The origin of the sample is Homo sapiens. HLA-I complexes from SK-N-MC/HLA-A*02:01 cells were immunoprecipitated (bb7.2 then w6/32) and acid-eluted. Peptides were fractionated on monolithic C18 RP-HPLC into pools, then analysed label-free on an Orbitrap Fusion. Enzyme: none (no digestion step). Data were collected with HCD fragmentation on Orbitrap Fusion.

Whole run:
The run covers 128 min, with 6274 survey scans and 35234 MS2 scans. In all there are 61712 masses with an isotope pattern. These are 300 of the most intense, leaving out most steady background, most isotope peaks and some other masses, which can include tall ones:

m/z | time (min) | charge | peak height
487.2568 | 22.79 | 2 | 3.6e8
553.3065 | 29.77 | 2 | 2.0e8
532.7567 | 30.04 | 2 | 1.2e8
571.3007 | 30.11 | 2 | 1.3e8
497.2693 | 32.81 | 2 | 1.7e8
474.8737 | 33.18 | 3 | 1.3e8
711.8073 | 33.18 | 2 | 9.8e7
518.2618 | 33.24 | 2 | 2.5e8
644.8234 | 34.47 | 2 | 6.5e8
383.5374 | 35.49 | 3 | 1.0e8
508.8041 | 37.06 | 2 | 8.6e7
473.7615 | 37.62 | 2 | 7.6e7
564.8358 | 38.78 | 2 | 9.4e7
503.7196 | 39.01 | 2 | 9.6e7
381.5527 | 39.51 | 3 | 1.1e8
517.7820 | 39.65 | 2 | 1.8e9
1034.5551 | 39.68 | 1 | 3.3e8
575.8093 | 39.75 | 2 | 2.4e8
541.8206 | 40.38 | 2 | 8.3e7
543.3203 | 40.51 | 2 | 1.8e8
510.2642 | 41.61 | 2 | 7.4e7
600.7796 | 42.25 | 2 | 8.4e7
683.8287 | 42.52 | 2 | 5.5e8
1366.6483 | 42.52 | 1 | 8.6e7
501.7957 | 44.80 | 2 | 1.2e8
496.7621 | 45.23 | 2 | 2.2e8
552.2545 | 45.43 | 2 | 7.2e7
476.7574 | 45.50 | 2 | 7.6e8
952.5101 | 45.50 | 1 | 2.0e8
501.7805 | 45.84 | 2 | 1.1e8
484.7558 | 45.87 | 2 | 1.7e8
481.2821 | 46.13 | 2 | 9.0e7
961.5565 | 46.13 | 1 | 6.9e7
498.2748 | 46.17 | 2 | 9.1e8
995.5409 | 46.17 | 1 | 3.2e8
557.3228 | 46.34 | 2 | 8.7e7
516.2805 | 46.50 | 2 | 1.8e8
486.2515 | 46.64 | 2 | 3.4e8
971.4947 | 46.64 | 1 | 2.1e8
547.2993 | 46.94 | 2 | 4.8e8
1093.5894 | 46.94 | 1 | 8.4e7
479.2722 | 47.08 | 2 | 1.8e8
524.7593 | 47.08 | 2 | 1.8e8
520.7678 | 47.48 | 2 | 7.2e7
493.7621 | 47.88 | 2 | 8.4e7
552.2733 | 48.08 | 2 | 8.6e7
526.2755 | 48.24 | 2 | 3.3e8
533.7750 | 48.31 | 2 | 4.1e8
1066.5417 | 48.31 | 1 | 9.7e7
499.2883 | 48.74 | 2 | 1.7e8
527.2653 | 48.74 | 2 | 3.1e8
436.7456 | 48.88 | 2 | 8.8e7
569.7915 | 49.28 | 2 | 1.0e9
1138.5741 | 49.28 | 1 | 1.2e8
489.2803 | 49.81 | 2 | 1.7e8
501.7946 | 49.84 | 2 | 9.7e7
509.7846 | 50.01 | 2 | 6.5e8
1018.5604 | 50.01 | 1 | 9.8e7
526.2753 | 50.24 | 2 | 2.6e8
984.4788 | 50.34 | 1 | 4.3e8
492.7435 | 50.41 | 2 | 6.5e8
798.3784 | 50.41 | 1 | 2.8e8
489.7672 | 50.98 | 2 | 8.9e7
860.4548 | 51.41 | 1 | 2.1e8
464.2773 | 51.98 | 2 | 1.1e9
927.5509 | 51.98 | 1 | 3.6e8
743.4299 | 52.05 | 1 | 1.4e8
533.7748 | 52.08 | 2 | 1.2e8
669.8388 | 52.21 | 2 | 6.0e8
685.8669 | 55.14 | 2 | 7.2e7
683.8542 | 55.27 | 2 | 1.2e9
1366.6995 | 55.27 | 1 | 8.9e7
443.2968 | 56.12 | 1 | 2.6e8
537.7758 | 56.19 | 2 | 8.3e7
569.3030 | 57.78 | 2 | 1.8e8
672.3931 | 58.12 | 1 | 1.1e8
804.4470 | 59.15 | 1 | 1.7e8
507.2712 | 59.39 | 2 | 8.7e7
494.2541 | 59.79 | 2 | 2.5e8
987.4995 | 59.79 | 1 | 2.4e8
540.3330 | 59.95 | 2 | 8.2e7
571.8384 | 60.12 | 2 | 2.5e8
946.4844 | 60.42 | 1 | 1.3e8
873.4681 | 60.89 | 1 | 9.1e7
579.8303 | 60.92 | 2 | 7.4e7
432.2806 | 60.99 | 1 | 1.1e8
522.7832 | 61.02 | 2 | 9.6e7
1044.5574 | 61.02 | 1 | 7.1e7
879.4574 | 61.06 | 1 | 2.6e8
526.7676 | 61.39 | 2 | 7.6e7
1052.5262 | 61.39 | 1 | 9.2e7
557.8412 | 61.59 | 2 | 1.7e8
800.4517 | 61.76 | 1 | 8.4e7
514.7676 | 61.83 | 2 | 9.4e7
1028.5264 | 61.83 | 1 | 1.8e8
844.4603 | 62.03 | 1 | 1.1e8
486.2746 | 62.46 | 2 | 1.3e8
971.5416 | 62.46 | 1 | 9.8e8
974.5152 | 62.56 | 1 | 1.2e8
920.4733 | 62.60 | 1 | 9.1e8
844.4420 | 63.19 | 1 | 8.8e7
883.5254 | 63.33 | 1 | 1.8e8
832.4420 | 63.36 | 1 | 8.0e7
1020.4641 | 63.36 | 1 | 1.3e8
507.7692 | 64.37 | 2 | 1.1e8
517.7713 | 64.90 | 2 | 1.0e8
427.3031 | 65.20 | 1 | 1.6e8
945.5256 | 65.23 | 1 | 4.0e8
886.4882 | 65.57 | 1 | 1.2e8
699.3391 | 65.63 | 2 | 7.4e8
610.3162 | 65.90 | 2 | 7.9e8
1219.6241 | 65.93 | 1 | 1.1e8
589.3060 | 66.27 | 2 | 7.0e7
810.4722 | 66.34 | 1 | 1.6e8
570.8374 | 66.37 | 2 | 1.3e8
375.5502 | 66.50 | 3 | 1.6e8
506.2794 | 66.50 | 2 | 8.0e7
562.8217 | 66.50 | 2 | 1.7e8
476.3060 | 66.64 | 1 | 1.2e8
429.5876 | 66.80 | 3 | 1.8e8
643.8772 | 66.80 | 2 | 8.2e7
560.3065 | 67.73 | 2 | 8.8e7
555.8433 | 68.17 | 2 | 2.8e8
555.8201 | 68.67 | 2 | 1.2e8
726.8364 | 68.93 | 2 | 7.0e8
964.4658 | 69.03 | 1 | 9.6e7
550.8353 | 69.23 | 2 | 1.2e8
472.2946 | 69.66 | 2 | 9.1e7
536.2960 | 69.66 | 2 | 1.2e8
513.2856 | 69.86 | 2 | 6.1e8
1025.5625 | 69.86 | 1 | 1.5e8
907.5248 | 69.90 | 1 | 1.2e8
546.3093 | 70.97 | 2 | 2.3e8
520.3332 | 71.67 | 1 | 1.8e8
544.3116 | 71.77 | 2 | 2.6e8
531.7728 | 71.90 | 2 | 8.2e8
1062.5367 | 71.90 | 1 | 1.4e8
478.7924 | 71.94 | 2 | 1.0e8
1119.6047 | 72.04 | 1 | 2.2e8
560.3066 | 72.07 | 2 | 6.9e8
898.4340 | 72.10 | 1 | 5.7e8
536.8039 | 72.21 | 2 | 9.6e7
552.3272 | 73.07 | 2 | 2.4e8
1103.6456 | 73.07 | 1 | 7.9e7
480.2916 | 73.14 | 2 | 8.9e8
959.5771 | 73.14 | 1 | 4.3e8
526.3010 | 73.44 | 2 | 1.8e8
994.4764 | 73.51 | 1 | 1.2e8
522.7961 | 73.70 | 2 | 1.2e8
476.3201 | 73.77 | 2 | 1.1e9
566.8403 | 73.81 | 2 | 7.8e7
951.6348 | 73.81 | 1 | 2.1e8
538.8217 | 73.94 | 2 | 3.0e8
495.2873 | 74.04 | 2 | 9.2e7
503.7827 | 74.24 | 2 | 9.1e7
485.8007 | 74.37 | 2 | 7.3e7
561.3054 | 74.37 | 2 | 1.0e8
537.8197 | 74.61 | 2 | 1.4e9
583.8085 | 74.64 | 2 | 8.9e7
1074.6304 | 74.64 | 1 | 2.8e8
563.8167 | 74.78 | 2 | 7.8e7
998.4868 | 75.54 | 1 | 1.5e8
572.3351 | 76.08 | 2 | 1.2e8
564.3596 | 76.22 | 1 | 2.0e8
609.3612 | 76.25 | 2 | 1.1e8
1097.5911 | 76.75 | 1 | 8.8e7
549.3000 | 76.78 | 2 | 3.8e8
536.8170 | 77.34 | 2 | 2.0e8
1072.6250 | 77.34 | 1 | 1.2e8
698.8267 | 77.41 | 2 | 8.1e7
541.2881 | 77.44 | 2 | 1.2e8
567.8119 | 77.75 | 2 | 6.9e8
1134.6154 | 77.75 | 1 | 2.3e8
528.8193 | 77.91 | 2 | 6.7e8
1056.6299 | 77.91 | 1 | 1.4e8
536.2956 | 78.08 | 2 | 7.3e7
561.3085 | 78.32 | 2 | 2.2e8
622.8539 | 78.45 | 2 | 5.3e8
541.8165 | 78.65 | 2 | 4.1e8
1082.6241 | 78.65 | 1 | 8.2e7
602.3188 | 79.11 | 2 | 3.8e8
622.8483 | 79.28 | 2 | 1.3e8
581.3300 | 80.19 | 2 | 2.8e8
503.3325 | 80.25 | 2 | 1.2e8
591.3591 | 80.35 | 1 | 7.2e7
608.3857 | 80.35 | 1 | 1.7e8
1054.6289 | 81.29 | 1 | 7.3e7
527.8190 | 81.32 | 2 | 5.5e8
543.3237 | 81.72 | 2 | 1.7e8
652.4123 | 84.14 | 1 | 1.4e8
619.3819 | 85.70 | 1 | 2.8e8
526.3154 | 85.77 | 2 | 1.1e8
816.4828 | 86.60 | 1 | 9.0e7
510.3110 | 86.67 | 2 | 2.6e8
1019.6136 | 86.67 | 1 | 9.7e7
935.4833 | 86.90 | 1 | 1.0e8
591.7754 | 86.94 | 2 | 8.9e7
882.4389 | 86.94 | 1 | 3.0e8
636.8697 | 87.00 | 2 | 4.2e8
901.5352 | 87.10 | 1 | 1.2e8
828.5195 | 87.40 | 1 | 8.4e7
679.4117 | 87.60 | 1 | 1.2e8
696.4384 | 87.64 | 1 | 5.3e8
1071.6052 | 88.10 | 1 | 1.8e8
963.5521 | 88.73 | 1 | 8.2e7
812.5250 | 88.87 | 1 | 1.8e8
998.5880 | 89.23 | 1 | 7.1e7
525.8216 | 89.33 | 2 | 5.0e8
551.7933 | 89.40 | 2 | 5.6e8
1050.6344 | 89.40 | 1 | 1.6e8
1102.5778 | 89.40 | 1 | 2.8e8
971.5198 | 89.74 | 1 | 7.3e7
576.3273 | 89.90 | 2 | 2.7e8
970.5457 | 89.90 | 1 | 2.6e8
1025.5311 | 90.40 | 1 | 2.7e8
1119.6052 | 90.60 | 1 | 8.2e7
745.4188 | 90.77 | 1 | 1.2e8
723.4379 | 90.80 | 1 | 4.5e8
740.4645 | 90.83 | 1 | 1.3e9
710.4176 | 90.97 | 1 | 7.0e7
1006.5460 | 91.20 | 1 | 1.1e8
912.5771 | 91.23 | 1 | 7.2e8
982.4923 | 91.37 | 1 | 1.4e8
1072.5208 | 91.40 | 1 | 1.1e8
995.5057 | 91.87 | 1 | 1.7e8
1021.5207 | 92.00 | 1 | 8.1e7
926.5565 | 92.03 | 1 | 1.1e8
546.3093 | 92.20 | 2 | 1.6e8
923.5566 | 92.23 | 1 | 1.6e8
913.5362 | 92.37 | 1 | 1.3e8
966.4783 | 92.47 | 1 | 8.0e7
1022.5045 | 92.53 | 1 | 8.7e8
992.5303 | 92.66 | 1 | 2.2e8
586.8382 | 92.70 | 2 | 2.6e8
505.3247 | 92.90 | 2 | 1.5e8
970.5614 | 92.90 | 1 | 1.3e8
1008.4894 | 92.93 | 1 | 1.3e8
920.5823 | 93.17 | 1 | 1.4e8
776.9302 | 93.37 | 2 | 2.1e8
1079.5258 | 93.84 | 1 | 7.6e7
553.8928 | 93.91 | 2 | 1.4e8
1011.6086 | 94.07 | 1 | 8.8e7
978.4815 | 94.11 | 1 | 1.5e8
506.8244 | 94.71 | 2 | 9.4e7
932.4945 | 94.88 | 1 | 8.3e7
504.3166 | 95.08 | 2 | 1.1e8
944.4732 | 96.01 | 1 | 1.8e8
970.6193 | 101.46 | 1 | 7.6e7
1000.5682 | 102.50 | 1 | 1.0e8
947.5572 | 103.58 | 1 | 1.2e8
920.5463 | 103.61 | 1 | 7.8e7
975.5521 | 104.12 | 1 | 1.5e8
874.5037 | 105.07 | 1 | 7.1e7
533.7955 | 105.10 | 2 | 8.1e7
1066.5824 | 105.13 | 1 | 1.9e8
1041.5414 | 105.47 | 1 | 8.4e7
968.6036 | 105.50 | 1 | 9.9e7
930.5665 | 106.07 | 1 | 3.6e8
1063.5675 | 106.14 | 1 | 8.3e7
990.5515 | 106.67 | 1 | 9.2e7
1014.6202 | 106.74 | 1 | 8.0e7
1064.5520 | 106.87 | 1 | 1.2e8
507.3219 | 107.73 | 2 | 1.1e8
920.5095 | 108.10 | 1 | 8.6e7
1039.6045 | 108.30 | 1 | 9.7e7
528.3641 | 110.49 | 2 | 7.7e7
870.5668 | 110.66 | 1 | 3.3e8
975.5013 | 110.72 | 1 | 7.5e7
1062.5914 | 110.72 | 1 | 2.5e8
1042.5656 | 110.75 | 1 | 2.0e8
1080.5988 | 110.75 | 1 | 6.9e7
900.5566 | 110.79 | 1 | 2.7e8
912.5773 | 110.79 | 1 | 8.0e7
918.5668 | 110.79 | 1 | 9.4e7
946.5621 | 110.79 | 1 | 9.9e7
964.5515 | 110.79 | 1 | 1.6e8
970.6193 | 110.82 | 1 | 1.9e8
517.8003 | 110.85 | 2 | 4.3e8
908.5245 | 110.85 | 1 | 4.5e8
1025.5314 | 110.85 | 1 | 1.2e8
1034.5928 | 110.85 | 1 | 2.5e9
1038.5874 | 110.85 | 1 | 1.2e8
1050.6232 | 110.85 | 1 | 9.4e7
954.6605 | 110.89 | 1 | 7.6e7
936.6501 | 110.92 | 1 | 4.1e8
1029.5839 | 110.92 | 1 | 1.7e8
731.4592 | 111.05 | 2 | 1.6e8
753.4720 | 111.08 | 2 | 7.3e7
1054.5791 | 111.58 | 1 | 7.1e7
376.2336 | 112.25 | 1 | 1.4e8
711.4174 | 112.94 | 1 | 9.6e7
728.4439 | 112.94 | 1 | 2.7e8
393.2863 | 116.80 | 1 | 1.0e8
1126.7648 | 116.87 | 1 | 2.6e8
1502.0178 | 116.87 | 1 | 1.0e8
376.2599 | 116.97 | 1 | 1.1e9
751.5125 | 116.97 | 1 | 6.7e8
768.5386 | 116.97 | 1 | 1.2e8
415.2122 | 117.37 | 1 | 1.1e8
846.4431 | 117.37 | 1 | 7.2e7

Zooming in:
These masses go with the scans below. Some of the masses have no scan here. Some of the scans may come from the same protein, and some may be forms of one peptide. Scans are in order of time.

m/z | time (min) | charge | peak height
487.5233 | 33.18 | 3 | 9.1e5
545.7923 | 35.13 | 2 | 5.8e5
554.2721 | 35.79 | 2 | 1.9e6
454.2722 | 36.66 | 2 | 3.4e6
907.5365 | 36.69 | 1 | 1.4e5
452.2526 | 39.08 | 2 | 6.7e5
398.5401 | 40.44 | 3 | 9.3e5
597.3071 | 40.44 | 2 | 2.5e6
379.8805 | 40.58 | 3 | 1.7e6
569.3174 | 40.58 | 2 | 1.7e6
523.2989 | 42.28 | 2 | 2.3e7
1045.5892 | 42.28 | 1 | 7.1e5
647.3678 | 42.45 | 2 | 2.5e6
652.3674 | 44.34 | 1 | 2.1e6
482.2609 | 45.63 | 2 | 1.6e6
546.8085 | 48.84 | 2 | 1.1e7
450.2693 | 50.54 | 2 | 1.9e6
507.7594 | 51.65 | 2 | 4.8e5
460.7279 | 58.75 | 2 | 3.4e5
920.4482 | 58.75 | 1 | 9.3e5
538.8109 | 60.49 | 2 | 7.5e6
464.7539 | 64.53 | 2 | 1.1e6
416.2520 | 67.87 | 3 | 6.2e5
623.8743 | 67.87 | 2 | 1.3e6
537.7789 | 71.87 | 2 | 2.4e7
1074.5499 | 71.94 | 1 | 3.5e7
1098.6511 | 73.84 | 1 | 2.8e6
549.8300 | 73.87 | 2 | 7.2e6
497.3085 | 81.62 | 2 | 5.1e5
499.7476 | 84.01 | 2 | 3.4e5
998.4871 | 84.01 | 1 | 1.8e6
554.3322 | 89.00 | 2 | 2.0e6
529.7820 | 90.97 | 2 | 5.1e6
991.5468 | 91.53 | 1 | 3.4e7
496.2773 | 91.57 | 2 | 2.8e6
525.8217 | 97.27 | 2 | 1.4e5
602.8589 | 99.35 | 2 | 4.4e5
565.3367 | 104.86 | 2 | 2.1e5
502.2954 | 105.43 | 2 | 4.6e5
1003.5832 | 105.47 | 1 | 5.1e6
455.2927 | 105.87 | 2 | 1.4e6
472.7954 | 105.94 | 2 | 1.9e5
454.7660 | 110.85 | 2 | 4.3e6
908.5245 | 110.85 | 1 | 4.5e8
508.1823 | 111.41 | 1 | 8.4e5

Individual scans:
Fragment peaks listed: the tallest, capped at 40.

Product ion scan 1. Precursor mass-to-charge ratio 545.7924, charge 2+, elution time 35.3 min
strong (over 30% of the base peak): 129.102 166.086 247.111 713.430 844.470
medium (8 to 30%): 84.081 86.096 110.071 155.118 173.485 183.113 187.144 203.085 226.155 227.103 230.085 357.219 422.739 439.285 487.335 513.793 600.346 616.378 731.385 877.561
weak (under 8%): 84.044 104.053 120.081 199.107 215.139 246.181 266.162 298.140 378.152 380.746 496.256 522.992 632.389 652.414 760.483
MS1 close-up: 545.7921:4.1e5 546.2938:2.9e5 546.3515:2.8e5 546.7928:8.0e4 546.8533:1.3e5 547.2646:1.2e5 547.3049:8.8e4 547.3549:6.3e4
Possible sequences:
1. VM[Oxidation]MPEAKRL [0.99]
Matched peaks:
  84.04 imm(E-H2O)
  84.08 imm(K-NH3)
  86.10 imm(L/I)
  104.05 imm(M)
  183.11 b2-CH4SO
  199.11 PE-CO internal
  227.10 PE internal
  247.11 b2
  298.14 PEA internal
  357.22 y6++
  378.15 b3
  422.74 y7++
  487.34 y4
  496.26 y8++
  513.79 precursor-CH4SO++
  616.38 y5
  713.43 y6
  844.47 y7

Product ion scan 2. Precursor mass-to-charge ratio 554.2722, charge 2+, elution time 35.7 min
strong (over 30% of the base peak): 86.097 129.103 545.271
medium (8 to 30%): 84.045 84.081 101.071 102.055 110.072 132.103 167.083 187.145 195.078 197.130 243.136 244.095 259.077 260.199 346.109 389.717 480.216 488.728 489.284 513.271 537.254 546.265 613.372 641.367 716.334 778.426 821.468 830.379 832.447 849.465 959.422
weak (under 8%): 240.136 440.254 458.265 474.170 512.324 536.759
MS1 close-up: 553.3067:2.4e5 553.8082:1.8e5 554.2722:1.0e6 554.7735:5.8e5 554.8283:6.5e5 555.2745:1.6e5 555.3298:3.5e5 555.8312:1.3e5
Possible sequences:
1. QM[Oxidation]SEKLNEL [0.60]
Matched peaks:
  84.05 imm(E-H2O)
  84.08 imm(K-NH3)
  86.10 imm(L/I)
  101.07 a1
  102.06 imm(E)
  132.10 y1
  243.14 y2-H2O
  244.10 NE internal
  259.08 b2-NH3
  346.11 b3-NH3
  474.17 b4-H2O
  480.22 b8-NH3++
  488.73 b8++
  545.27 precursor-H2O++
  716.33 b6-NH3
  830.38 b7-NH3
  832.45 y7
  959.42 b8-NH3

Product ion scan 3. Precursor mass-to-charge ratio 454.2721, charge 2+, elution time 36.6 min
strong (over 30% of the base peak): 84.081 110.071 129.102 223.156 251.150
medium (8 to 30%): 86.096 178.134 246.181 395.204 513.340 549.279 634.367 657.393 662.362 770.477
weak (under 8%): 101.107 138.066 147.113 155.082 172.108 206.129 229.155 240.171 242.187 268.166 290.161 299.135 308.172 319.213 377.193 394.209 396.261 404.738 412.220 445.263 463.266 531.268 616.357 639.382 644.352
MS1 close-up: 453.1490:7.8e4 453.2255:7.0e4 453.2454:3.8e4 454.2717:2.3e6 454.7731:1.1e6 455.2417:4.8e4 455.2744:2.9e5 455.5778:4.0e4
Possible sequences:
1. HLGSPGLKV [0.99]
Matched peaks:
  84.08 imm(K-NH3)
  86.10 imm(L/I)
  101.11 imm(K)
  110.07 imm(H)
  155.08 PG internal
  223.16 a2
  229.16 y2-NH3
  242.19 LK internal
  246.18 y2
  251.15 b2
  268.17 PGL internal
  290.16 b3-H2O
  299.14 GSPG internal
  308.17 b3
  377.19 b4-H2O
  395.20 b4
  396.26 PGLK internal
  445.26 precursor-H2O++
  513.34 y5
  531.27 b6-H2O
  549.28 b6
  634.37 a7
  639.38 y7-H2O
  644.35 b7-H2O
  657.39 y7
  662.36 b7
  770.48 y8

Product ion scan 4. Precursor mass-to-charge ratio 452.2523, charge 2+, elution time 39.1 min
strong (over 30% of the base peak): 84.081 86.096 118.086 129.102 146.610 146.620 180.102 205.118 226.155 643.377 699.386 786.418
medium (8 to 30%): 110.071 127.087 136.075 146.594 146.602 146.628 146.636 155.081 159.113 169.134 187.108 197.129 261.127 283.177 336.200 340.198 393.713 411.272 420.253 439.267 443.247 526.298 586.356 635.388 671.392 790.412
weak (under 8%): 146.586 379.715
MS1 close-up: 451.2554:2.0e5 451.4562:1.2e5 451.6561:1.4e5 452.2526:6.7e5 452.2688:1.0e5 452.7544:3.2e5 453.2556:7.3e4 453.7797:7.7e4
Possible sequences:
1. LM[Oxidation]GPKGVSV [0.99]
Matched peaks:
  84.08 imm(K-NH3)
  86.10 imm(L/I)
  118.09 y1
  127.09 GP-CO internal
  155.08 GP internal
  187.11 y2-H2O
  197.13 b2-CH4SO
  205.12 y2
  226.16 PK internal
  261.13 b2
  283.18 GPK internal
  340.20 GPKG internal
  393.71 b8++
  420.25 precursor-CH4SO++
  443.25 precursor-H2O++
  586.36 y6
  635.39 b7-CH4SO
  643.38 y7
  671.39 a7
  699.39 b7
  786.42 b8
  790.41 y8

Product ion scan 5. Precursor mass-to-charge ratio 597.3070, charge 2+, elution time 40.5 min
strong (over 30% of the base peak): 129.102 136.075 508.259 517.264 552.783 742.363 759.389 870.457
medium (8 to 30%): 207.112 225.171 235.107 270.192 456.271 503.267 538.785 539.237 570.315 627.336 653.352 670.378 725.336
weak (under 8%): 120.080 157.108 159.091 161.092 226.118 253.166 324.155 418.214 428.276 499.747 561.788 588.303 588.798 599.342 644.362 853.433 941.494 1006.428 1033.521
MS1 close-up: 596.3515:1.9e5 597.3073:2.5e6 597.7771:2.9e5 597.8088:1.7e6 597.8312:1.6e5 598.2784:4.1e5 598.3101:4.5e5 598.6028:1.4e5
Possible sequences:
1. RLWNGDKYAA [0.99]
Matched peaks:
  136.08 imm(Y)
  159.09 imm(W)
  161.09 y2
  207.11 YA-CO internal
  235.11 YA internal
  253.17 b2-NH3
  270.19 b2
  324.16 y3
  428.28 a3
  456.27 b3
  508.26 b8-H2O++
  517.26 b8++
  552.78 b9++
  570.32 b4
  588.30 precursor-H2O++
  588.80 precursor-NH3++
  599.34 a5
  627.34 b5
  725.34 b6-NH3
  742.36 b6
  853.43 b7-NH3
  870.46 b7
  1033.52 b8

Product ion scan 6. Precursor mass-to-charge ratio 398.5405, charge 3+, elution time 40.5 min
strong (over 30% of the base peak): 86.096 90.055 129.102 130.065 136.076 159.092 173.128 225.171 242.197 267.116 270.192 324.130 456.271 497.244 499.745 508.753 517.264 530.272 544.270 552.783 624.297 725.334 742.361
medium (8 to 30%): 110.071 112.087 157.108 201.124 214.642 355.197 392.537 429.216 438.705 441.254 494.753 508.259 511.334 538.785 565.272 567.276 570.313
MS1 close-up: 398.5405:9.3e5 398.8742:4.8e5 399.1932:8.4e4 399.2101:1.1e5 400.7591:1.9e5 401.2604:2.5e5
The same neutral mass as scan 5, in a different charge state and at about the same time. The peaks in common include scan 5's b2, b3, b4, b6, b8++ and b9++.
Possible sequences:
1. RLWNGDKYAA [0.99]
Matched peaks:
  86.10 imm(L/I)
  90.06 y1
  112.09 imm(R-NH3)
  136.08 imm(Y)
  159.09 imm(W)
  242.20 a2
  270.19 b2
  392.54 precursor-H2O+++
  456.27 b3
  508.26 b8-H2O++
  508.75 b8-NH3++
  517.26 b8++
  544.27 b9-NH3++
  552.78 b9++
  567.28 y5
  570.31 b4
  624.30 y6
  725.33 b6-NH3
  742.36 b6

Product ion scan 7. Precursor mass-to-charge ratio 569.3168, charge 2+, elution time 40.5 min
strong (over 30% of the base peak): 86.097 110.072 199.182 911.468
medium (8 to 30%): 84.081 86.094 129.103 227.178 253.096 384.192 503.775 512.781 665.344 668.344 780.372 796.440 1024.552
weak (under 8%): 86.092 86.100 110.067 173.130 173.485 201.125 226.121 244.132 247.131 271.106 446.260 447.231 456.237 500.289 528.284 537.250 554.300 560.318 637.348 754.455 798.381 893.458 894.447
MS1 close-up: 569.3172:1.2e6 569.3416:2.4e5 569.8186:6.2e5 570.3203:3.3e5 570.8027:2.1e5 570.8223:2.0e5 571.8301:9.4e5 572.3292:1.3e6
Possible sequences:
1. IIDKNGIHDL [0.99]
Matched peaks:
  84.08 imm(K-NH3)
  86.10 imm(L/I)
  110.07 imm(H)
  199.18 a2
  227.18 b2
  244.13 DK internal
  247.13 y2
  253.10 HD internal
  384.19 y3
  446.26 b8++
  447.23 y8-H2O++
  456.24 y8++
  503.78 b9++
  512.78 y9++
  554.30 y5
  560.32 precursor-H2O++
  668.34 y6
  754.46 b7
  796.44 y7
  893.46 y8-H2O
  894.45 y8-NH3
  911.47 y8
  1024.55 y9

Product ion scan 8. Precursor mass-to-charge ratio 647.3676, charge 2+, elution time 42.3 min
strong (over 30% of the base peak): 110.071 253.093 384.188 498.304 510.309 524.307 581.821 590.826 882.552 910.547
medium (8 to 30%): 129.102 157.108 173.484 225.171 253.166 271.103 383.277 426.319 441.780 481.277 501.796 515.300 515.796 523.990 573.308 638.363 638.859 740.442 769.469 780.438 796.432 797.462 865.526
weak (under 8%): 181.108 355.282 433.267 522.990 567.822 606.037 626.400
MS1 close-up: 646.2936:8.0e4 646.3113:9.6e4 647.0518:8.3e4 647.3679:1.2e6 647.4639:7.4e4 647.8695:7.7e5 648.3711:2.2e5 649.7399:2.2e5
Compared with scan 7, the neutral mass is about 156.10 Da heavier. Shared peaks include scan 7's y3 and y7. Moved by the same mass, divided by the ion's charge: that scan's b2 to 383.28 (b3 here), b7 to 910.55 (b8 here), b8++ to 524.31 (b9++ here), b9++ to 581.82 (b10++ here).
Possible sequences:
1. RIIDKNGIHDL [0.99]
Matched peaks:
  110.07 imm(H)
  253.09 HD internal
  253.17 b2-NH3
  355.28 a3
  383.28 b3
  384.19 y3
  481.28 b4-NH3
  498.30 b4
  515.30 b9-H2O++
  515.80 b9-NH3++
  524.31 b9++
  573.31 b10-NH3++
  581.82 b10++
  626.40 b5
  638.36 precursor-H2O++
  638.86 precursor-NH3++
  740.44 b6
  769.47 a7
  780.44 b7-NH3
  796.43 y7
  797.46 b7
  882.55 a8
  910.55 b8

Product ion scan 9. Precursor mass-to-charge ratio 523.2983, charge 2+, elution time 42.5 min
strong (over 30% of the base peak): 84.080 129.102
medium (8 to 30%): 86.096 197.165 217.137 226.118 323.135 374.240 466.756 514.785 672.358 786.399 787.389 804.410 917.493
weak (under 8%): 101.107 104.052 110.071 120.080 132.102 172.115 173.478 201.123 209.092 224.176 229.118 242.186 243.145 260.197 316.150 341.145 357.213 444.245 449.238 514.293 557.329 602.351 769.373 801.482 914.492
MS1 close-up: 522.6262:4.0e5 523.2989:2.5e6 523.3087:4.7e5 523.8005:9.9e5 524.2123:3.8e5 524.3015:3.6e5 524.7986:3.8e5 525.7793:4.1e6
Possible sequences:
1. KLSDLDNKL [0.99]
Matched peaks:
  84.08 imm(K-NH3)
  86.10 imm(L/I)
  101.11 a1
  132.10 y1
  224.18 b2-H2O
  242.19 b2
  260.20 y2
  316.15 LSD internal
  357.21 y3-NH3
  374.24 y3
  444.25 b4
  449.24 b8-NH3++
  514.29 precursor-H2O++
  514.79 precursor-NH3++
  557.33 b5
  602.35 y5
  672.36 b6
  769.37 b7-NH3
  786.40 b7
  787.39 y7-NH3
  804.41 y7
  914.49 b8
  917.49 y8

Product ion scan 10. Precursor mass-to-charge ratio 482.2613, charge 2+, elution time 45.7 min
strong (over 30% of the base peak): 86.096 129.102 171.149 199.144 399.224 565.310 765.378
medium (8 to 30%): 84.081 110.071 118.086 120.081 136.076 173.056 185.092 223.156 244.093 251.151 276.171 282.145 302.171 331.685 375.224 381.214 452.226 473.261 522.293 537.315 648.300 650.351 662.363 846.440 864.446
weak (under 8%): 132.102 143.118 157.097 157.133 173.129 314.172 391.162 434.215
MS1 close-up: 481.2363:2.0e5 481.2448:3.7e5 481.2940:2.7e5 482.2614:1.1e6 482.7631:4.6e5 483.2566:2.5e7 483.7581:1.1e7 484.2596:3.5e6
Possible sequences:
1. VVDGAFKEV [0.99]
Matched peaks:
  84.08 imm(K-NH3)
  118.09 y1
  120.08 imm(F)
  171.15 a2
  199.14 b2
  244.09 DGA internal
  314.17 b3
  375.22 y3
  391.16 DGAF internal
  473.26 precursor-H2O++
  522.29 y4
  650.35 y6
  765.38 y7
  846.44 b8
  864.45 y8

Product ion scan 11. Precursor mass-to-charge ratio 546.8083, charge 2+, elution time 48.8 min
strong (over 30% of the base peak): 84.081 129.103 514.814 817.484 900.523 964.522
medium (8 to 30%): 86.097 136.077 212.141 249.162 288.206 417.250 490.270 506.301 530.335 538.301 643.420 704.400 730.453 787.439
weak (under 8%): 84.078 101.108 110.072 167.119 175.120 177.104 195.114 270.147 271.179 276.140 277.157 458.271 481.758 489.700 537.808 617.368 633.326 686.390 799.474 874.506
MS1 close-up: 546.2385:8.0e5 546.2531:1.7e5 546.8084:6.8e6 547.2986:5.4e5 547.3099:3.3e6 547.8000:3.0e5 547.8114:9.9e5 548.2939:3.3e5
Possible sequences:
1. KM[Oxidation]SSLLERL [0.99]
Matched peaks:
  84.08 imm(K-NH3)
  86.10 imm(L/I)
  101.11 a1
  212.14 b2-CH4SO
  271.18 y2-NH3
  276.14 b2
  288.21 y2
  417.25 y3
  514.81 precursor-CH4SO++
  530.34 y4
  537.81 precursor-H2O++
  538.30 precursor-NH3++
  643.42 y5
  730.45 y6
  799.47 y7-H2O
  817.48 y7
  900.52 y8-CH4SO
  964.52 y8

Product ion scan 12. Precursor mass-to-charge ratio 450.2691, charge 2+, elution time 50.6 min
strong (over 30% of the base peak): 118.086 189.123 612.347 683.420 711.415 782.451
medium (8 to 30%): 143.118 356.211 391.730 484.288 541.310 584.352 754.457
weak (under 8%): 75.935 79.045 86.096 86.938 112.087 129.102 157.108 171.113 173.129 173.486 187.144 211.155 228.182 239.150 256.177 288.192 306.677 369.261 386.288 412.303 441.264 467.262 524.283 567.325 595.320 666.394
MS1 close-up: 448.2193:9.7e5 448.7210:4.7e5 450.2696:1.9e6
Possible sequences:
1. RVLDGAVAV [0.99]
Matched peaks:
  86.10 imm(L/I)
  112.09 imm(R-NH3)
  118.09 y1
  171.11 y2-H2O
  189.12 y2
  228.18 a2
  239.15 b2-NH3
  256.18 b2
  288.19 y3
  306.68 b6++
  356.21 b7++
  369.26 b3
  391.73 b8++
  441.26 precursor-H2O++
  467.26 b4-NH3
  484.29 b4
  524.28 b5-NH3
  541.31 b5
  584.35 a6
  595.32 b6-NH3
  612.35 b6
  683.42 a7
  711.42 b7
  754.46 a8
  782.45 b8

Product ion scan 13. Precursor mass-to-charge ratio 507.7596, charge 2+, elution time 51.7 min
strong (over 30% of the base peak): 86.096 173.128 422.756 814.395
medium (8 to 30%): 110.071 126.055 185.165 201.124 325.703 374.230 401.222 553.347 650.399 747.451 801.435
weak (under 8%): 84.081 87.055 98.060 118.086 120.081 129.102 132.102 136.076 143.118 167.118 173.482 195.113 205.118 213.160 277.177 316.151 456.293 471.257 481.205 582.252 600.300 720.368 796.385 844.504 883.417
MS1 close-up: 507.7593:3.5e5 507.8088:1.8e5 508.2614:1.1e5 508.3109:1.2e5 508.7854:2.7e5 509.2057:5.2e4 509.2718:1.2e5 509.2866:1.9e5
Possible sequences:
1. SLDVEHTTL [0.99]
Matched peaks:
  86.10 imm(L/I)
  110.07 imm(H)
  132.10 y1
  173.13 a2
  201.12 b2
  316.15 b3
  471.26 y4
  481.21 DVEH internal
  600.30 y5
  796.39 y7-H2O
  814.40 y7
  883.42 b8

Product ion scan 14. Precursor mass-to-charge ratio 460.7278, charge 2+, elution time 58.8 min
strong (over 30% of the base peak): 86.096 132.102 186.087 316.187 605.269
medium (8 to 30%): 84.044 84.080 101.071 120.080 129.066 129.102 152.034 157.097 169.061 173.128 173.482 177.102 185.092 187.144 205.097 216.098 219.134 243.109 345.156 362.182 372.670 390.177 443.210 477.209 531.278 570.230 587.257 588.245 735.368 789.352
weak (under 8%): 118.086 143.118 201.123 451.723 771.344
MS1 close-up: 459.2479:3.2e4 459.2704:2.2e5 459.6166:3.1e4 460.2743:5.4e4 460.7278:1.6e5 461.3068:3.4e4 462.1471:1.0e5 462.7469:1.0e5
Possible sequences:
1. GQGFSQPSL [0.99]
Matched peaks:
  84.04 imm(Q-NH3)
  86.10 imm(L/I)
  101.07 imm(Q)
  120.08 imm(F)
  132.10 y1
  157.10 PS-CO internal
  169.06 b2-NH3
  177.10 GF-CO internal
  185.09 PS internal
  186.09 b2
  201.12 y2-H2O
  205.10 GF internal
  216.10 SQ internal
  219.13 y2
  243.11 b3
  316.19 y3
  362.18 a4
  390.18 b4
  451.72 precursor-H2O++
  477.21 b5
  531.28 y5
  587.26 b6-H2O
  588.25 b6-NH3
  605.27 b6
  735.37 y7
  771.34 b8-H2O
  789.35 b8

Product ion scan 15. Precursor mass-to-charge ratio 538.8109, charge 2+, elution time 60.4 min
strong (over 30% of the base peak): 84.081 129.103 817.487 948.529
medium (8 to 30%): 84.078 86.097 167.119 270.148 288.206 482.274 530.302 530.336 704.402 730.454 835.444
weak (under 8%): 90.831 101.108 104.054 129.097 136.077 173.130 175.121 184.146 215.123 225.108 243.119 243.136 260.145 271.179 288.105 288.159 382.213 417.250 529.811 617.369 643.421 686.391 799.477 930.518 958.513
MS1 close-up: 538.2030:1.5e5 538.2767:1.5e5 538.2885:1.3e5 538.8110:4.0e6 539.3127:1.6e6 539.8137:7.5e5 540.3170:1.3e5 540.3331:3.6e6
Compared with scan 11, the neutral mass is about 15.99 Da lighter. Recurring here: scan 11's y2, y3, y4, y5, y6 and y7. Shifted by that mass: scan 11's b2 to 260.15, y8 to 948.53.
Possible sequences:
1. KMSSLLERL [0.99]
Matched peaks:
  84.08 imm(K-NH3)
  86.10 imm(L/I)
  101.11 a1
  104.05 imm(M)
  243.12 b2-NH3
  243.14 LE internal
  260.15 b2
  270.15 SSL-H2O internal
  271.18 y2-NH3
  288.16 SSL internal
  288.21 y2
  417.25 y3
  529.81 precursor-H2O++
  530.30 precursor-NH3++
  530.34 y4
  643.42 y5
  730.45 y6
  799.48 y7-H2O
  817.49 y7
  930.52 y8-H2O
  948.53 y8

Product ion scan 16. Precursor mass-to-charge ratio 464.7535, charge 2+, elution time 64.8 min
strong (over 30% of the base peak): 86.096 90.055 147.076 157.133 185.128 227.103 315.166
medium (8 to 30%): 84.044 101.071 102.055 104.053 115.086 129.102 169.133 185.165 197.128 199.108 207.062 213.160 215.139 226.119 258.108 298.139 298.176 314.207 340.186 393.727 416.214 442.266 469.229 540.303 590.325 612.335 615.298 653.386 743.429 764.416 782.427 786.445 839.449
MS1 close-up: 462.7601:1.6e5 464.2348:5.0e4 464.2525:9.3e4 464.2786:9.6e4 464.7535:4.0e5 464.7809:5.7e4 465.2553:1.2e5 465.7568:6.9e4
Possible sequences:
1. VLTPELEGA [0.99]
Matched peaks:
  84.04 imm(E-H2O)
  86.10 imm(L/I)
  90.06 y1
  102.06 imm(E)
  147.08 y2
  185.17 a2
  197.13 LT-H2O internal
  199.11 TP internal
  213.16 b2
  215.14 LT internal
  227.10 PE internal
  258.11 y3-H2O
  314.21 b3
  340.19 PEL internal
  469.23 PELE internal
  540.30 b5
  615.30 y6
  653.39 b6
  764.42 b7-H2O
  782.43 b7
  839.45 b8

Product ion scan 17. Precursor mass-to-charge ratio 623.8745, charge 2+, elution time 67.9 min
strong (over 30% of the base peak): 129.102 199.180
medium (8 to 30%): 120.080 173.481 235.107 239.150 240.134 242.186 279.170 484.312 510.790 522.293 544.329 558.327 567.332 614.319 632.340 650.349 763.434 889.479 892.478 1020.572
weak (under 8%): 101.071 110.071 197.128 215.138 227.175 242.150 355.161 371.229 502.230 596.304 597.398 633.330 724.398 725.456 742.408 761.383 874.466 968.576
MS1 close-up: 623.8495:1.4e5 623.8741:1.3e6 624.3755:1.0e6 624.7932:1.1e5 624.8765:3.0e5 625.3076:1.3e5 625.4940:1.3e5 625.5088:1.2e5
Possible sequences:
1. LLKEIQKDFL [0.99]
Matched peaks:
  101.07 imm(Q)
  120.08 imm(F)
  199.18 a2
  227.18 b2
  242.15 IQ internal
  242.19 LK internal
  279.17 y2
  371.23 LKE internal
  484.31 b4
  510.79 y8++
  522.29 y4
  558.33 b9++
  567.33 y9++
  597.40 b5
  632.34 y5-H2O
  633.33 y5-NH3
  650.35 y5
  725.46 b6
  763.43 y6
  874.47 y7-H2O
  892.48 y7
  968.58 b8
  1020.57 y8

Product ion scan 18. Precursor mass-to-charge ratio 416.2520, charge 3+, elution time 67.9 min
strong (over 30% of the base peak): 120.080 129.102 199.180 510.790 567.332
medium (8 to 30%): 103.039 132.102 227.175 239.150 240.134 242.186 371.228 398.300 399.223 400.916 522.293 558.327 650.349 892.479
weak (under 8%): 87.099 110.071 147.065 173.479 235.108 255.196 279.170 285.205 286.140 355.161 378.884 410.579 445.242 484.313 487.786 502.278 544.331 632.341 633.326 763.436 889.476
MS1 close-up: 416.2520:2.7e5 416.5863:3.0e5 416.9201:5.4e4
Same neutral mass as scan 17, at another charge and at about the same time. Recurring here: scan 17's b9++, y2, y4, y5, y6, y7, y8++ and y9++.
Possible sequences:
1. LLKEIQKDFL [0.99]
Matched peaks:
  120.08 imm(F)
  132.10 y1
  199.18 a2
  227.18 b2
  242.19 LK internal
  279.17 y2
  371.23 LKE internal
  410.58 precursor-NH3+++
  484.31 b4
  502.28 y8-NH3++
  510.79 y8++
  522.29 y4
  558.33 b9++
  567.33 y9++
  632.34 y5-H2O
  633.33 y5-NH3
  650.35 y5
  763.44 y6
  892.48 y7

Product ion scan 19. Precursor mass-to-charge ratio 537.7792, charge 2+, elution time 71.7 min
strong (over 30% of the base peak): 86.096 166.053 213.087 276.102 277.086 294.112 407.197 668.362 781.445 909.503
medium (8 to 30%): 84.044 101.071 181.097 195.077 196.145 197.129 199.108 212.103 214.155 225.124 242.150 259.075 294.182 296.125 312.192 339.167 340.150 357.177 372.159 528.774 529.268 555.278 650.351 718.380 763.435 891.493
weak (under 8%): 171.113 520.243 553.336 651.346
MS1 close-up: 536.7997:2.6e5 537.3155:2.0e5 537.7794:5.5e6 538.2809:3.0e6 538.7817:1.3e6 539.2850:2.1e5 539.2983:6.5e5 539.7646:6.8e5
Possible sequences:
1. QLDPTLLQM[Oxidation] [0.99]
Matched peaks:
  84.04 imm(Q-NH3)
  86.10 imm(L/I)
  101.07 a1
  166.05 y1
  171.11 PT-CO internal
  181.10 PT-H2O internal
  199.11 PT internal
  213.09 DP internal
  214.16 a2
  225.12 b2-NH3
  242.15 b2
  276.10 y2-H2O
  277.09 y2-NH3
  294.11 y2
  294.18 PTL-H2O internal
  312.19 PTL internal
  339.17 b3-H2O
  340.15 b3-NH3
  357.18 b3
  407.20 y3
  528.77 precursor-H2O++
  529.27 precursor-NH3++
  553.34 PTLLQ internal
  555.28 b5
  650.35 b6-H2O
  668.36 b6
  718.38 y6
  763.44 b7-H2O
  781.45 b7
  891.49 b8-H2O
  909.50 b8

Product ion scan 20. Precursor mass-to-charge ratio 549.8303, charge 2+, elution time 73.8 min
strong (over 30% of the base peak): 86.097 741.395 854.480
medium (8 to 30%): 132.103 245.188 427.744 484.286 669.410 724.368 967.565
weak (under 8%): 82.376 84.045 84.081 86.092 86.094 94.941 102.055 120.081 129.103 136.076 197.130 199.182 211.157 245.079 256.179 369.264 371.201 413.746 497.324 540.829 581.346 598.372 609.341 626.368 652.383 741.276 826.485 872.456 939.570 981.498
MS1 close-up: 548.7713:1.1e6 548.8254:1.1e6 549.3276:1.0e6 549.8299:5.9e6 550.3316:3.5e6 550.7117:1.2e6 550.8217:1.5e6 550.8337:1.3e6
Possible sequences:
1. RVLQEDILL [0.99]
Matched peaks:
  84.05 imm(E-H2O)
  86.10 imm(L/I)
  102.06 imm(E)
  132.10 y1
  245.08 ED internal
  245.19 y2
  256.18 b2
  369.26 b3
  371.20 b6++
  427.74 b7++
  484.29 b8++
  497.32 b4
  540.83 precursor-H2O++
  598.37 a5
  609.34 b5-NH3
  626.37 b5
  724.37 b6-NH3
  741.40 b6
  826.49 a7
  854.48 b7
  939.57 a8
  967.57 b8

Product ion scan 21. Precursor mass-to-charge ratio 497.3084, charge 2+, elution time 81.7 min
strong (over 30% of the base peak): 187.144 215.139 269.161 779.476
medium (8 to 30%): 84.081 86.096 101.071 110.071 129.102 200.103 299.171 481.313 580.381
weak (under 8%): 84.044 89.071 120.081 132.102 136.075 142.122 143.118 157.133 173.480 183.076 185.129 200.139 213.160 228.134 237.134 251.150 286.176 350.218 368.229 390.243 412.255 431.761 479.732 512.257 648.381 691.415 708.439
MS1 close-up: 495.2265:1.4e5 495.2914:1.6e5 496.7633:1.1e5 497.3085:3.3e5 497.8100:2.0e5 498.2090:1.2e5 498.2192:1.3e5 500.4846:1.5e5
Possible sequences:
1. TIAQVLVHL [0.99]
Matched peaks:
  84.04 imm(Q-NH3)
  86.10 imm(L/I)
  101.07 imm(Q)
  110.07 imm(H)
  132.10 y1
  157.13 IA-CO internal
  185.13 IA internal
  187.14 a2
  200.10 AQ internal
  200.14 QV-CO internal
  213.16 VL internal
  215.14 b2
  228.13 QV internal
  237.13 VH internal
  251.15 y2-H2O
  269.16 y2
  286.18 b3
  299.17 AQV internal
  350.22 y3-H2O
  368.23 y3
  390.24 y7++
  412.26 IAQV internal
  431.76 b8++
  481.31 y4
  580.38 y5
  691.42 y6-NH3
  708.44 y6
  779.48 y7

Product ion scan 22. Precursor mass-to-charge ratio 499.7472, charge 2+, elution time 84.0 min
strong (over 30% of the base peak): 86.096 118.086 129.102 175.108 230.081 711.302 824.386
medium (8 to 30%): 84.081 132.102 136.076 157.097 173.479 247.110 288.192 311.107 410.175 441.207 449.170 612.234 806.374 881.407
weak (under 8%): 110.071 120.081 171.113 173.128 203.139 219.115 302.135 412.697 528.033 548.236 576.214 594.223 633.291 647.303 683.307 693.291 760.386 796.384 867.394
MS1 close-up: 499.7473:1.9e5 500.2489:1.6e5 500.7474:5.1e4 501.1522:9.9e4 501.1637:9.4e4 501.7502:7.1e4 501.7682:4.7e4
Possible sequences:
1. YM[Oxidation]VSDVLGV [0.99]
Matched peaks:
  86.10 imm(L/I)
  118.09 y1
  136.08 imm(Y)
  157.10 y2-H2O
  171.11 LG internal
  175.11 y2
  247.11 b2-CH4SO
  288.19 y3
  302.14 VSD internal
  311.11 b2
  410.18 b3
  449.17 M[Oxidation]VSD internal
  548.24 b5-CH4SO
  594.22 b5-H2O
  612.23 b5
  647.30 b6-CH4SO
  683.31 a6
  693.29 b6-H2O
  711.30 b6
  760.39 b7-CH4SO
  806.37 b7-H2O
  824.39 b7
  881.41 b8

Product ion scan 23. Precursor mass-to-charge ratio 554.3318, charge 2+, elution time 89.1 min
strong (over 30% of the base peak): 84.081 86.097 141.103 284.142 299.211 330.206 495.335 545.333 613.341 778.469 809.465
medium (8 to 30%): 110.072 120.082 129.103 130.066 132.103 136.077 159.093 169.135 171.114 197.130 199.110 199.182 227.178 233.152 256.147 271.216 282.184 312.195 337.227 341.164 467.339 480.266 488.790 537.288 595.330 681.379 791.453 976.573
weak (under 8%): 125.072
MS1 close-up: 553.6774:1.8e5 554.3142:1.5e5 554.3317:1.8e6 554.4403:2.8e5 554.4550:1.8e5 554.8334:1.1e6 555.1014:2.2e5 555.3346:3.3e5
Possible sequences:
1. GKLPVPWPTL [0.98]
Matched peaks:
  84.08 imm(K-NH3)
  86.10 imm(L/I)
  132.10 y1
  159.09 imm(W)
  169.14 PV-CO internal
  171.11 PT-CO internal
  197.13 PV internal
  199.11 PT internal
  233.15 y2
  256.15 PW-CO internal
  271.22 a3
  282.18 b3-NH3
  284.14 PW internal
  299.21 b3
  312.20 y3-H2O
  330.21 y3
  467.34 a5
  480.27 PVPW internal
  488.79 b9++
  495.34 b5
  545.33 precursor-H2O++
  595.33 y5-H2O
  613.34 y5
  778.47 b7
  791.45 y7-H2O
  809.47 y7
  976.57 b9

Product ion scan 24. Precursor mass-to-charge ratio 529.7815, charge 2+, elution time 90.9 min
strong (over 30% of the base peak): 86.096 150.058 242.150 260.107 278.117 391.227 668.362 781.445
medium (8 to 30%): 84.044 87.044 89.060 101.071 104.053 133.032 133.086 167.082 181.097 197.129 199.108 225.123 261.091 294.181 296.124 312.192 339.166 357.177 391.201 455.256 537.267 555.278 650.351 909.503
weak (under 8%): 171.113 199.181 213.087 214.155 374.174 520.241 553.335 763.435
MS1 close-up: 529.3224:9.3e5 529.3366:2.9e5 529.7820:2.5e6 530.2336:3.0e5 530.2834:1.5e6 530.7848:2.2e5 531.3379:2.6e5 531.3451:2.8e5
Compared with scan 19, this peptide measures about 16.00 Da lighter. Shared peaks include scan 19's b2, b3, b5, b6, b7 and b8. Shifted by that mass: scan 19's y1 to 150.06, y2 to 278.12, y3 to 391.20.
Possible sequences:
1. QLDPTLLQM [0.99]
Matched peaks:
  84.04 imm(Q-NH3)
  86.10 imm(L/I)
  101.07 a1
  104.05 imm(M)
  150.06 y1
  171.11 PT-CO internal
  181.10 PT-H2O internal
  199.11 PT internal
  213.09 DP internal
  214.16 a2
  225.12 b2-NH3
  242.15 b2
  260.11 y2-H2O
  261.09 y2-NH3
  278.12 y2
  294.18 PTL-H2O internal
  312.19 PTL internal
  339.17 b3-H2O
  357.18 b3
  374.17 y3-NH3
  391.20 y3
  537.27 b5-H2O
  553.34 PTLLQ internal
  555.28 b5
  650.35 b6-H2O
  668.36 b6
  763.44 b7-H2O
  781.45 b7
  909.50 b8

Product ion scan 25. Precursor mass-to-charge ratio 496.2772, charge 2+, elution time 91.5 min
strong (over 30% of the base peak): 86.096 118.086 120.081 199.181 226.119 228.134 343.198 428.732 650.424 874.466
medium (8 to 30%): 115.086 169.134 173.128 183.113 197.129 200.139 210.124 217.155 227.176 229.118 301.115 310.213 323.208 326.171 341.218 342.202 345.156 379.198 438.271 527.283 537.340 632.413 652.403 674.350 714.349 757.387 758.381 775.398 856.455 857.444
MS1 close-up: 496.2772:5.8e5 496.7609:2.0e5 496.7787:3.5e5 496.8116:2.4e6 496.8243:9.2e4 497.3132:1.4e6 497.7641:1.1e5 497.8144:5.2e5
Possible sequences:
1. LLDANFTVV [0.99]
Matched peaks:
  86.10 imm(L/I)
  118.09 y1
  120.08 imm(F)
  199.18 a2
  217.16 y2
  227.18 b2
  229.12 LD internal
  301.12 DAN internal
  342.20 b3
  527.28 b5
  674.35 b6
  757.39 b7-H2O
  775.40 b7
  856.46 b8-H2O
  857.44 b8-NH3
  874.47 b8
Probable co-eluting peptide: QVIPVLPQV (2+, m/z 496.81): b2 228.13, b3 341.22, y3 343.20, b4 438.27, b5 537.34, b6 650.42, y6 652.40

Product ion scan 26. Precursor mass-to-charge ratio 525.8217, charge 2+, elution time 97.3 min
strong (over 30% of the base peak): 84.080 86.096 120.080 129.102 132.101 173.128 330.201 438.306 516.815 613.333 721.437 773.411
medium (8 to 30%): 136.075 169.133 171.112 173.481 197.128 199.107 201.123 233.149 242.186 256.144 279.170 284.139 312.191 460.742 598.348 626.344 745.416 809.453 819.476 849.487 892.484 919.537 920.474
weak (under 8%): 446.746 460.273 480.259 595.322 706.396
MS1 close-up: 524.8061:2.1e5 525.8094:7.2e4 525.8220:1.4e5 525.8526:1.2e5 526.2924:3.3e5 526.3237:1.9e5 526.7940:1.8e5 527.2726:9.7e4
Relative to scan 23, the neutral mass is about 57.02 Da lighter. Recurring here: scan 23's y1, y2, y3, y5 and y7. Moved by the same mass, divided by the ion's charge: that scan's b3 to 242.19 (b2 here), b5 to 438.31 (b4 here), b7 to 721.44 (b6 here), b9 to 919.54 (b8 here), b9++ to 460.27 (b8++ here).
Possible sequences:
1. KLPVPWPTL [0.99]
Matched peaks:
  84.08 imm(K-NH3)
  86.10 imm(L/I)
  132.10 y1
  169.13 PV-CO internal
  171.11 PT-CO internal
  197.13 PV internal
  199.11 PT internal
  233.15 y2
  242.19 b2
  256.14 PW-CO internal
  284.14 PW internal
  312.19 y3-H2O
  330.20 y3
  438.31 b4
  460.27 b8++
  480.26 PVPW internal
  516.82 precursor-H2O++
  595.32 y5-H2O
  613.33 y5
  721.44 b6
  809.45 y7
  919.54 b8

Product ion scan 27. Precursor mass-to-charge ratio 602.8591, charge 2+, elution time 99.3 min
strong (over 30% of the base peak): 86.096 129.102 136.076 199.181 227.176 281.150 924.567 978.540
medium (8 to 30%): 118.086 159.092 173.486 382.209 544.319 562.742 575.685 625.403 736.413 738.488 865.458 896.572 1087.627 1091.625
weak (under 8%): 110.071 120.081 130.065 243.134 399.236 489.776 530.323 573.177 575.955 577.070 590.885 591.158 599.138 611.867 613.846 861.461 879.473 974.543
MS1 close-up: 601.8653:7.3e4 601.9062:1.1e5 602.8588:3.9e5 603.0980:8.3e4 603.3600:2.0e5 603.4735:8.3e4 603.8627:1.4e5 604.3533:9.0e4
Possible sequences:
1. ILLERLWYV [0.99]
Matched peaks:
  86.10 imm(L/I)
  118.09 y1
  136.08 imm(Y)
  159.09 imm(W)
  199.18 a2
  227.18 b2
  243.13 LE internal
  281.15 y2
  399.24 LER internal
  489.78 y7++
  544.32 b8++
  625.40 b5
  736.41 y5
  738.49 b6
  865.46 y6
  896.57 a7
  924.57 b7
  978.54 y7
  1087.63 b8
  1091.63 y8

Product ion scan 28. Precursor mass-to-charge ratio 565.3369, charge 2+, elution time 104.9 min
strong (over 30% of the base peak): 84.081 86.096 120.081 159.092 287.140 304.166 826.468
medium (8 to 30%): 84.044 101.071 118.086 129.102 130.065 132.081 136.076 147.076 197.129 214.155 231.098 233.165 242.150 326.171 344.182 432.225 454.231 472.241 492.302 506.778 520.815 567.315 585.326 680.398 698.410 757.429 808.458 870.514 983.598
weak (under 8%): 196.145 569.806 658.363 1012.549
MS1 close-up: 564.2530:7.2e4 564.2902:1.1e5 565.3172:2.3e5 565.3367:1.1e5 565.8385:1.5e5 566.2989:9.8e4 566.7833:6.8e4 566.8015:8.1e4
Possible sequences:
1. KLGDLMVLLGA [0.99]
Matched peaks:
  84.08 imm(K-NH3)
  86.10 imm(L/I)
  147.08 y2
  492.30 b9++
  520.82 b10++
  658.36 b6
  757.43 b7
  870.51 b8
  983.60 b9
Probable co-eluting peptide: QITEIIQWV (2+, m/z 565.32): y1 118.09, b2 242.15, y2 304.17, y3 432.23, b4 472.24, b5 585.33, b6 698.41, b7 826.47, b8 1012.55

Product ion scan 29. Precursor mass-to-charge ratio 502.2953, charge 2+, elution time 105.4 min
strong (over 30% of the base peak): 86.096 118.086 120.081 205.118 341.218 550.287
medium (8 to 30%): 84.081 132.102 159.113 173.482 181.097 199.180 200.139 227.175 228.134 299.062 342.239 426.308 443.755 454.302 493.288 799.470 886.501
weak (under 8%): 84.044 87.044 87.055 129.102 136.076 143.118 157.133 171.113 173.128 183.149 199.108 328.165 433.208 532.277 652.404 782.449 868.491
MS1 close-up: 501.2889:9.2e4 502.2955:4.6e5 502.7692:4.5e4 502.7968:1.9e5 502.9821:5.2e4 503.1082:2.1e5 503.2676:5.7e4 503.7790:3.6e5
Possible sequences:
1. ILNLPTFSV [0.99]
Matched peaks:
  86.10 imm(L/I)
  87.06 imm(N)
  118.09 y1
  120.08 imm(F)
  171.11 PT-CO internal
  181.10 PT-H2O internal
  199.11 PT internal
  199.18 a2
  200.14 LN-CO internal
  205.12 y2
  227.18 b2
  228.13 LN internal
  341.22 b3
  426.31 a4
  433.21 PTFS internal
  454.30 b4
  493.29 precursor-H2O++
  532.28 y5-H2O
  550.29 y5
  652.40 b6
  782.45 b7-NH3
  799.47 b7
  868.49 b8-H2O
  886.50 b8

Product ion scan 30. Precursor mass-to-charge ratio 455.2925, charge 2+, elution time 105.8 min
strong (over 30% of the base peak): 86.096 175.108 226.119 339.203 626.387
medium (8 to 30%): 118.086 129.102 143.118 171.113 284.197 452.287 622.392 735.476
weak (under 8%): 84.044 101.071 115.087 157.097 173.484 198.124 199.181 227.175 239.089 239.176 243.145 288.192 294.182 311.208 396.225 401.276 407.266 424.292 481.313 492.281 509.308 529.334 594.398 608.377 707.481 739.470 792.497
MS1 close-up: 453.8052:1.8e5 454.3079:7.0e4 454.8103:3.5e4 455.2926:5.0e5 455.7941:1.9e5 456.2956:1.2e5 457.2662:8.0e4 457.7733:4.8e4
Possible sequences:
1. GLIPQLIGV [0.50]
2. GLLPQLLGV [0.50]
I/L variants: identical fragment masses.
Matched peaks for the first candidate:
  84.04 imm(Q-NH3)
  86.10 imm(L/I)
  101.07 imm(Q)
  118.09 y1
  143.12 a2
  157.10 y2-H2O
  171.11 b2
  175.11 y2
  198.12 PQ-CO internal
  199.18 LI-CO internal
  226.12 PQ internal
  227.18 LI internal
  284.20 b3
  288.19 y3
  339.20 IPQ internal
  401.28 y4
  452.29 LIPQ internal
  481.31 a5
  492.28 b5-NH3
  509.31 b5
  529.33 y5
  594.40 a6
  622.39 b6
  626.39 y6
  707.48 a7
  735.48 b7
  739.47 y7
  792.50 b8

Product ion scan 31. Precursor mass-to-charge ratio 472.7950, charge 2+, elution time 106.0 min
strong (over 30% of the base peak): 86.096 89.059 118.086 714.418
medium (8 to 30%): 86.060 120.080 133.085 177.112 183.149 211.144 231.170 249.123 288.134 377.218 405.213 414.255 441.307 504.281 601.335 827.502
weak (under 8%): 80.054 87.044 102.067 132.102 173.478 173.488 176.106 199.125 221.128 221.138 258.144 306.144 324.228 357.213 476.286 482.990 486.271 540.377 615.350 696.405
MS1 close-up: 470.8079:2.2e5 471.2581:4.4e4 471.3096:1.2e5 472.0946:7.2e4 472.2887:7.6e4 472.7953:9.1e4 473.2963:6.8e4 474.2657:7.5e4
Possible sequences:
1. FTGVVPILV [0.99]
Matched peaks:
  86.10 imm(L/I)
  118.09 y1
  120.08 imm(F)
  183.15 PI-CO internal
  211.14 PI internal
  221.13 a2
  231.17 y2
  249.12 b2
  258.14 TGV internal
  288.13 b3-H2O
  306.14 b3
  324.23 PIL internal
  357.21 TGVV internal
  377.22 a4
  405.21 b4
  441.31 y4
  476.29 a5
  486.27 b5-H2O
  504.28 b5
  540.38 y5
  601.34 b6
  696.41 b7-H2O
  714.42 b7
  827.50 b8

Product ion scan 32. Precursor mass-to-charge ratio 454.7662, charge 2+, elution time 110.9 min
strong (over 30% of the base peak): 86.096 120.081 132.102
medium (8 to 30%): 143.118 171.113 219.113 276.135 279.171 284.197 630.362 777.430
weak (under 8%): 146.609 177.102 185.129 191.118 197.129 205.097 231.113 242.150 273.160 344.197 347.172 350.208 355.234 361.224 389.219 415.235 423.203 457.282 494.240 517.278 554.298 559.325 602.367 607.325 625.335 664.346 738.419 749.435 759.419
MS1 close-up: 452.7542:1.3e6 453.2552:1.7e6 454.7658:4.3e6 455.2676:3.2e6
Possible sequences:
1. GLLAGFAFL [0.99]
Matched peaks:
  86.10 imm(L/I)
  120.08 imm(F)
  132.10 y1
  143.12 a2
  171.11 b2
  177.10 GF-CO internal
  185.13 LA internal
  191.12 FA-CO internal
  205.10 GF internal
  219.11 FA internal
  242.15 LAG internal
  276.14 AGF internal
  279.17 y2
  284.20 b3
  347.17 AGFA internal
  350.21 y3
  355.23 b4
  389.22 LAGF internal
  423.20 GFAF internal
  554.30 y5
  559.33 b6
  602.37 a7
  625.34 y6
  630.36 b7
  738.42 y7
  749.44 a8
  759.42 b8-H2O
  777.43 b8

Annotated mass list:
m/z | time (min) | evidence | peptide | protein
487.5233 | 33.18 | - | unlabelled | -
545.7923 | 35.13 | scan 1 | VM[Oxidation]MPEAKRL | NOL11
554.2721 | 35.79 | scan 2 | QM[Oxidation]SEKLNEL (uncertain) | TRIM2, if the peptide is right
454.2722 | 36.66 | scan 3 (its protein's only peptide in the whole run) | HLGSPGLKV | ZNF7 (rests on one peptide)
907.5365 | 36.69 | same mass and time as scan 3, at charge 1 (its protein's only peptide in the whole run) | HLGSPGLKV | ZNF7 (rests on one peptide)
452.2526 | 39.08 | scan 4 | LM[Oxidation]GPKGVSV | TRIM2
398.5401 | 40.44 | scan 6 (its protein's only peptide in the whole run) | RLWNGDKYAA | TRIM39 (rests on one peptide)
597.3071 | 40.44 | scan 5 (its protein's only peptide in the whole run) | RLWNGDKYAA | TRIM39 (rests on one peptide)
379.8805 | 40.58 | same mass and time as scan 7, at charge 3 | IIDKNGIHDL | PSMB2
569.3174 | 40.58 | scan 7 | IIDKNGIHDL | PSMB2
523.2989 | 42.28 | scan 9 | KLSDLDNKL | DST
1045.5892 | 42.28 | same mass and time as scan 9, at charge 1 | KLSDLDNKL | DST
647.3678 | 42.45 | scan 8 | RIIDKNGIHDL | PSMB2
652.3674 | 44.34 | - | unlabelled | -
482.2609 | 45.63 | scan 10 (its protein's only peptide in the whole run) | VVDGAFKEV | PRDX2 (rests on one peptide)
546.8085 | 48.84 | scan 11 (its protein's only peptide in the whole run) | KM[Oxidation]SSLLERL | MED1 (rests on one peptide)
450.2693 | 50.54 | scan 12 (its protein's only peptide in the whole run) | RVLDGAVAV | GFM2 (rests on one peptide)
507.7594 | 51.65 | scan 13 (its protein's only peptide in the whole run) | SLDVEHTTL | KANSL1 (rests on one peptide)
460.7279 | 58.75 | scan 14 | GQGFSQPSL | PREPL
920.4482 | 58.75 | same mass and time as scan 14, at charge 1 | GQGFSQPSL | PREPL
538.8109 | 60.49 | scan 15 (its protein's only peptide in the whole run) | KMSSLLERL | MED1 (rests on one peptide)
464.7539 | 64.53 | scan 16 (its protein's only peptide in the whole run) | VLTPELEGA | FDX2 (rests on one peptide)
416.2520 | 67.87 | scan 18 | LLKEIQKDFL | DHX37
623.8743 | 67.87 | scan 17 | LLKEIQKDFL | DHX37
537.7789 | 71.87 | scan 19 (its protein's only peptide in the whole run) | QLDPTLLQM[Oxidation] | CTCF (rests on one peptide)
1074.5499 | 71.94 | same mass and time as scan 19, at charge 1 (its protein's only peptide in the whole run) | QLDPTLLQM[Oxidation] | CTCF (rests on one peptide)
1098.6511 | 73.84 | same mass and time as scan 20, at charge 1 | RVLQEDILL | DST
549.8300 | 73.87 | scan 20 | RVLQEDILL | DST
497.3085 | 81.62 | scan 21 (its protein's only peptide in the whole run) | TIAQVLVHL | NAPG (rests on one peptide)
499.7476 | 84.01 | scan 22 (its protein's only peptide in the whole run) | YM[Oxidation]VSDVLGV | SNUPN (rests on one peptide)
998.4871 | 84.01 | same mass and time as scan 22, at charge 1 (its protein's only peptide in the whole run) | YM[Oxidation]VSDVLGV | SNUPN (rests on one peptide)
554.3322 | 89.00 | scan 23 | GKLPVPWPTL | GFP
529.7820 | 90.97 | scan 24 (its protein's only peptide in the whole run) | QLDPTLLQM | CTCF (rests on one peptide)
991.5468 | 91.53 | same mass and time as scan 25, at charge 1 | LLDANFTVV | NOL11
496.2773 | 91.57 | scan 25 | LLDANFTVV | NOL11
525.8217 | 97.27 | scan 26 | KLPVPWPTL | GFP
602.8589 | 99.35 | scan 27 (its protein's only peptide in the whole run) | ILLERLWYV | ABCD1 (rests on one peptide)
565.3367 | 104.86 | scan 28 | KLGDLMVLLGA | DHX37
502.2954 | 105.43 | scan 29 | ILNLPTFSV | PSMB2
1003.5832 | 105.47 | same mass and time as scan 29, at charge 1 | ILNLPTFSV | PSMB2
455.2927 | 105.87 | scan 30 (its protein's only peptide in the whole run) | GLIPQLIGV (I or L uncertain) | SLC25A12 (or a close relative) (rests on one peptide)
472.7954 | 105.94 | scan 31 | FTGVVPILV | GFP
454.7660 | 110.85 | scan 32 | GLLAGFAFL | TMBIM6
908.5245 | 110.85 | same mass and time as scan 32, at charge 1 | GLLAGFAFL | TMBIM6
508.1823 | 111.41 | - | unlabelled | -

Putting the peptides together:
- Scans 1 and 25: 2 peptides of Nucleolar protein 11 (NOL11, Q9H8H0). These scans cover residues 653-670 of its 719 residues.
- Scans 7, 8 and 29: 3 peptides of Proteasome subunit beta type-2 (PSMB2, P49721). These scans cover residues 172-191 of its 201 residues.
- Scans 9 and 20: 2 peptides of Dystonin (DST, Q03001). These scans cover residues 4751-4759 and 5654-5662 of its 7570 residues.
- Scans 17, 18 and 28: 2 peptides of Probable ATP-dependent RNA helicase DHX37 (DHX37, Q8IY37). These scans cover residues 353-362 and 851-861 of its 1157 residues.
- Scans 23, 26 and 31: 3 peptides of Green fluorescent protein (GFP, P42212, Aequorea victoria). These scans cover residues 8-16 and 51-60 of its 238 residues.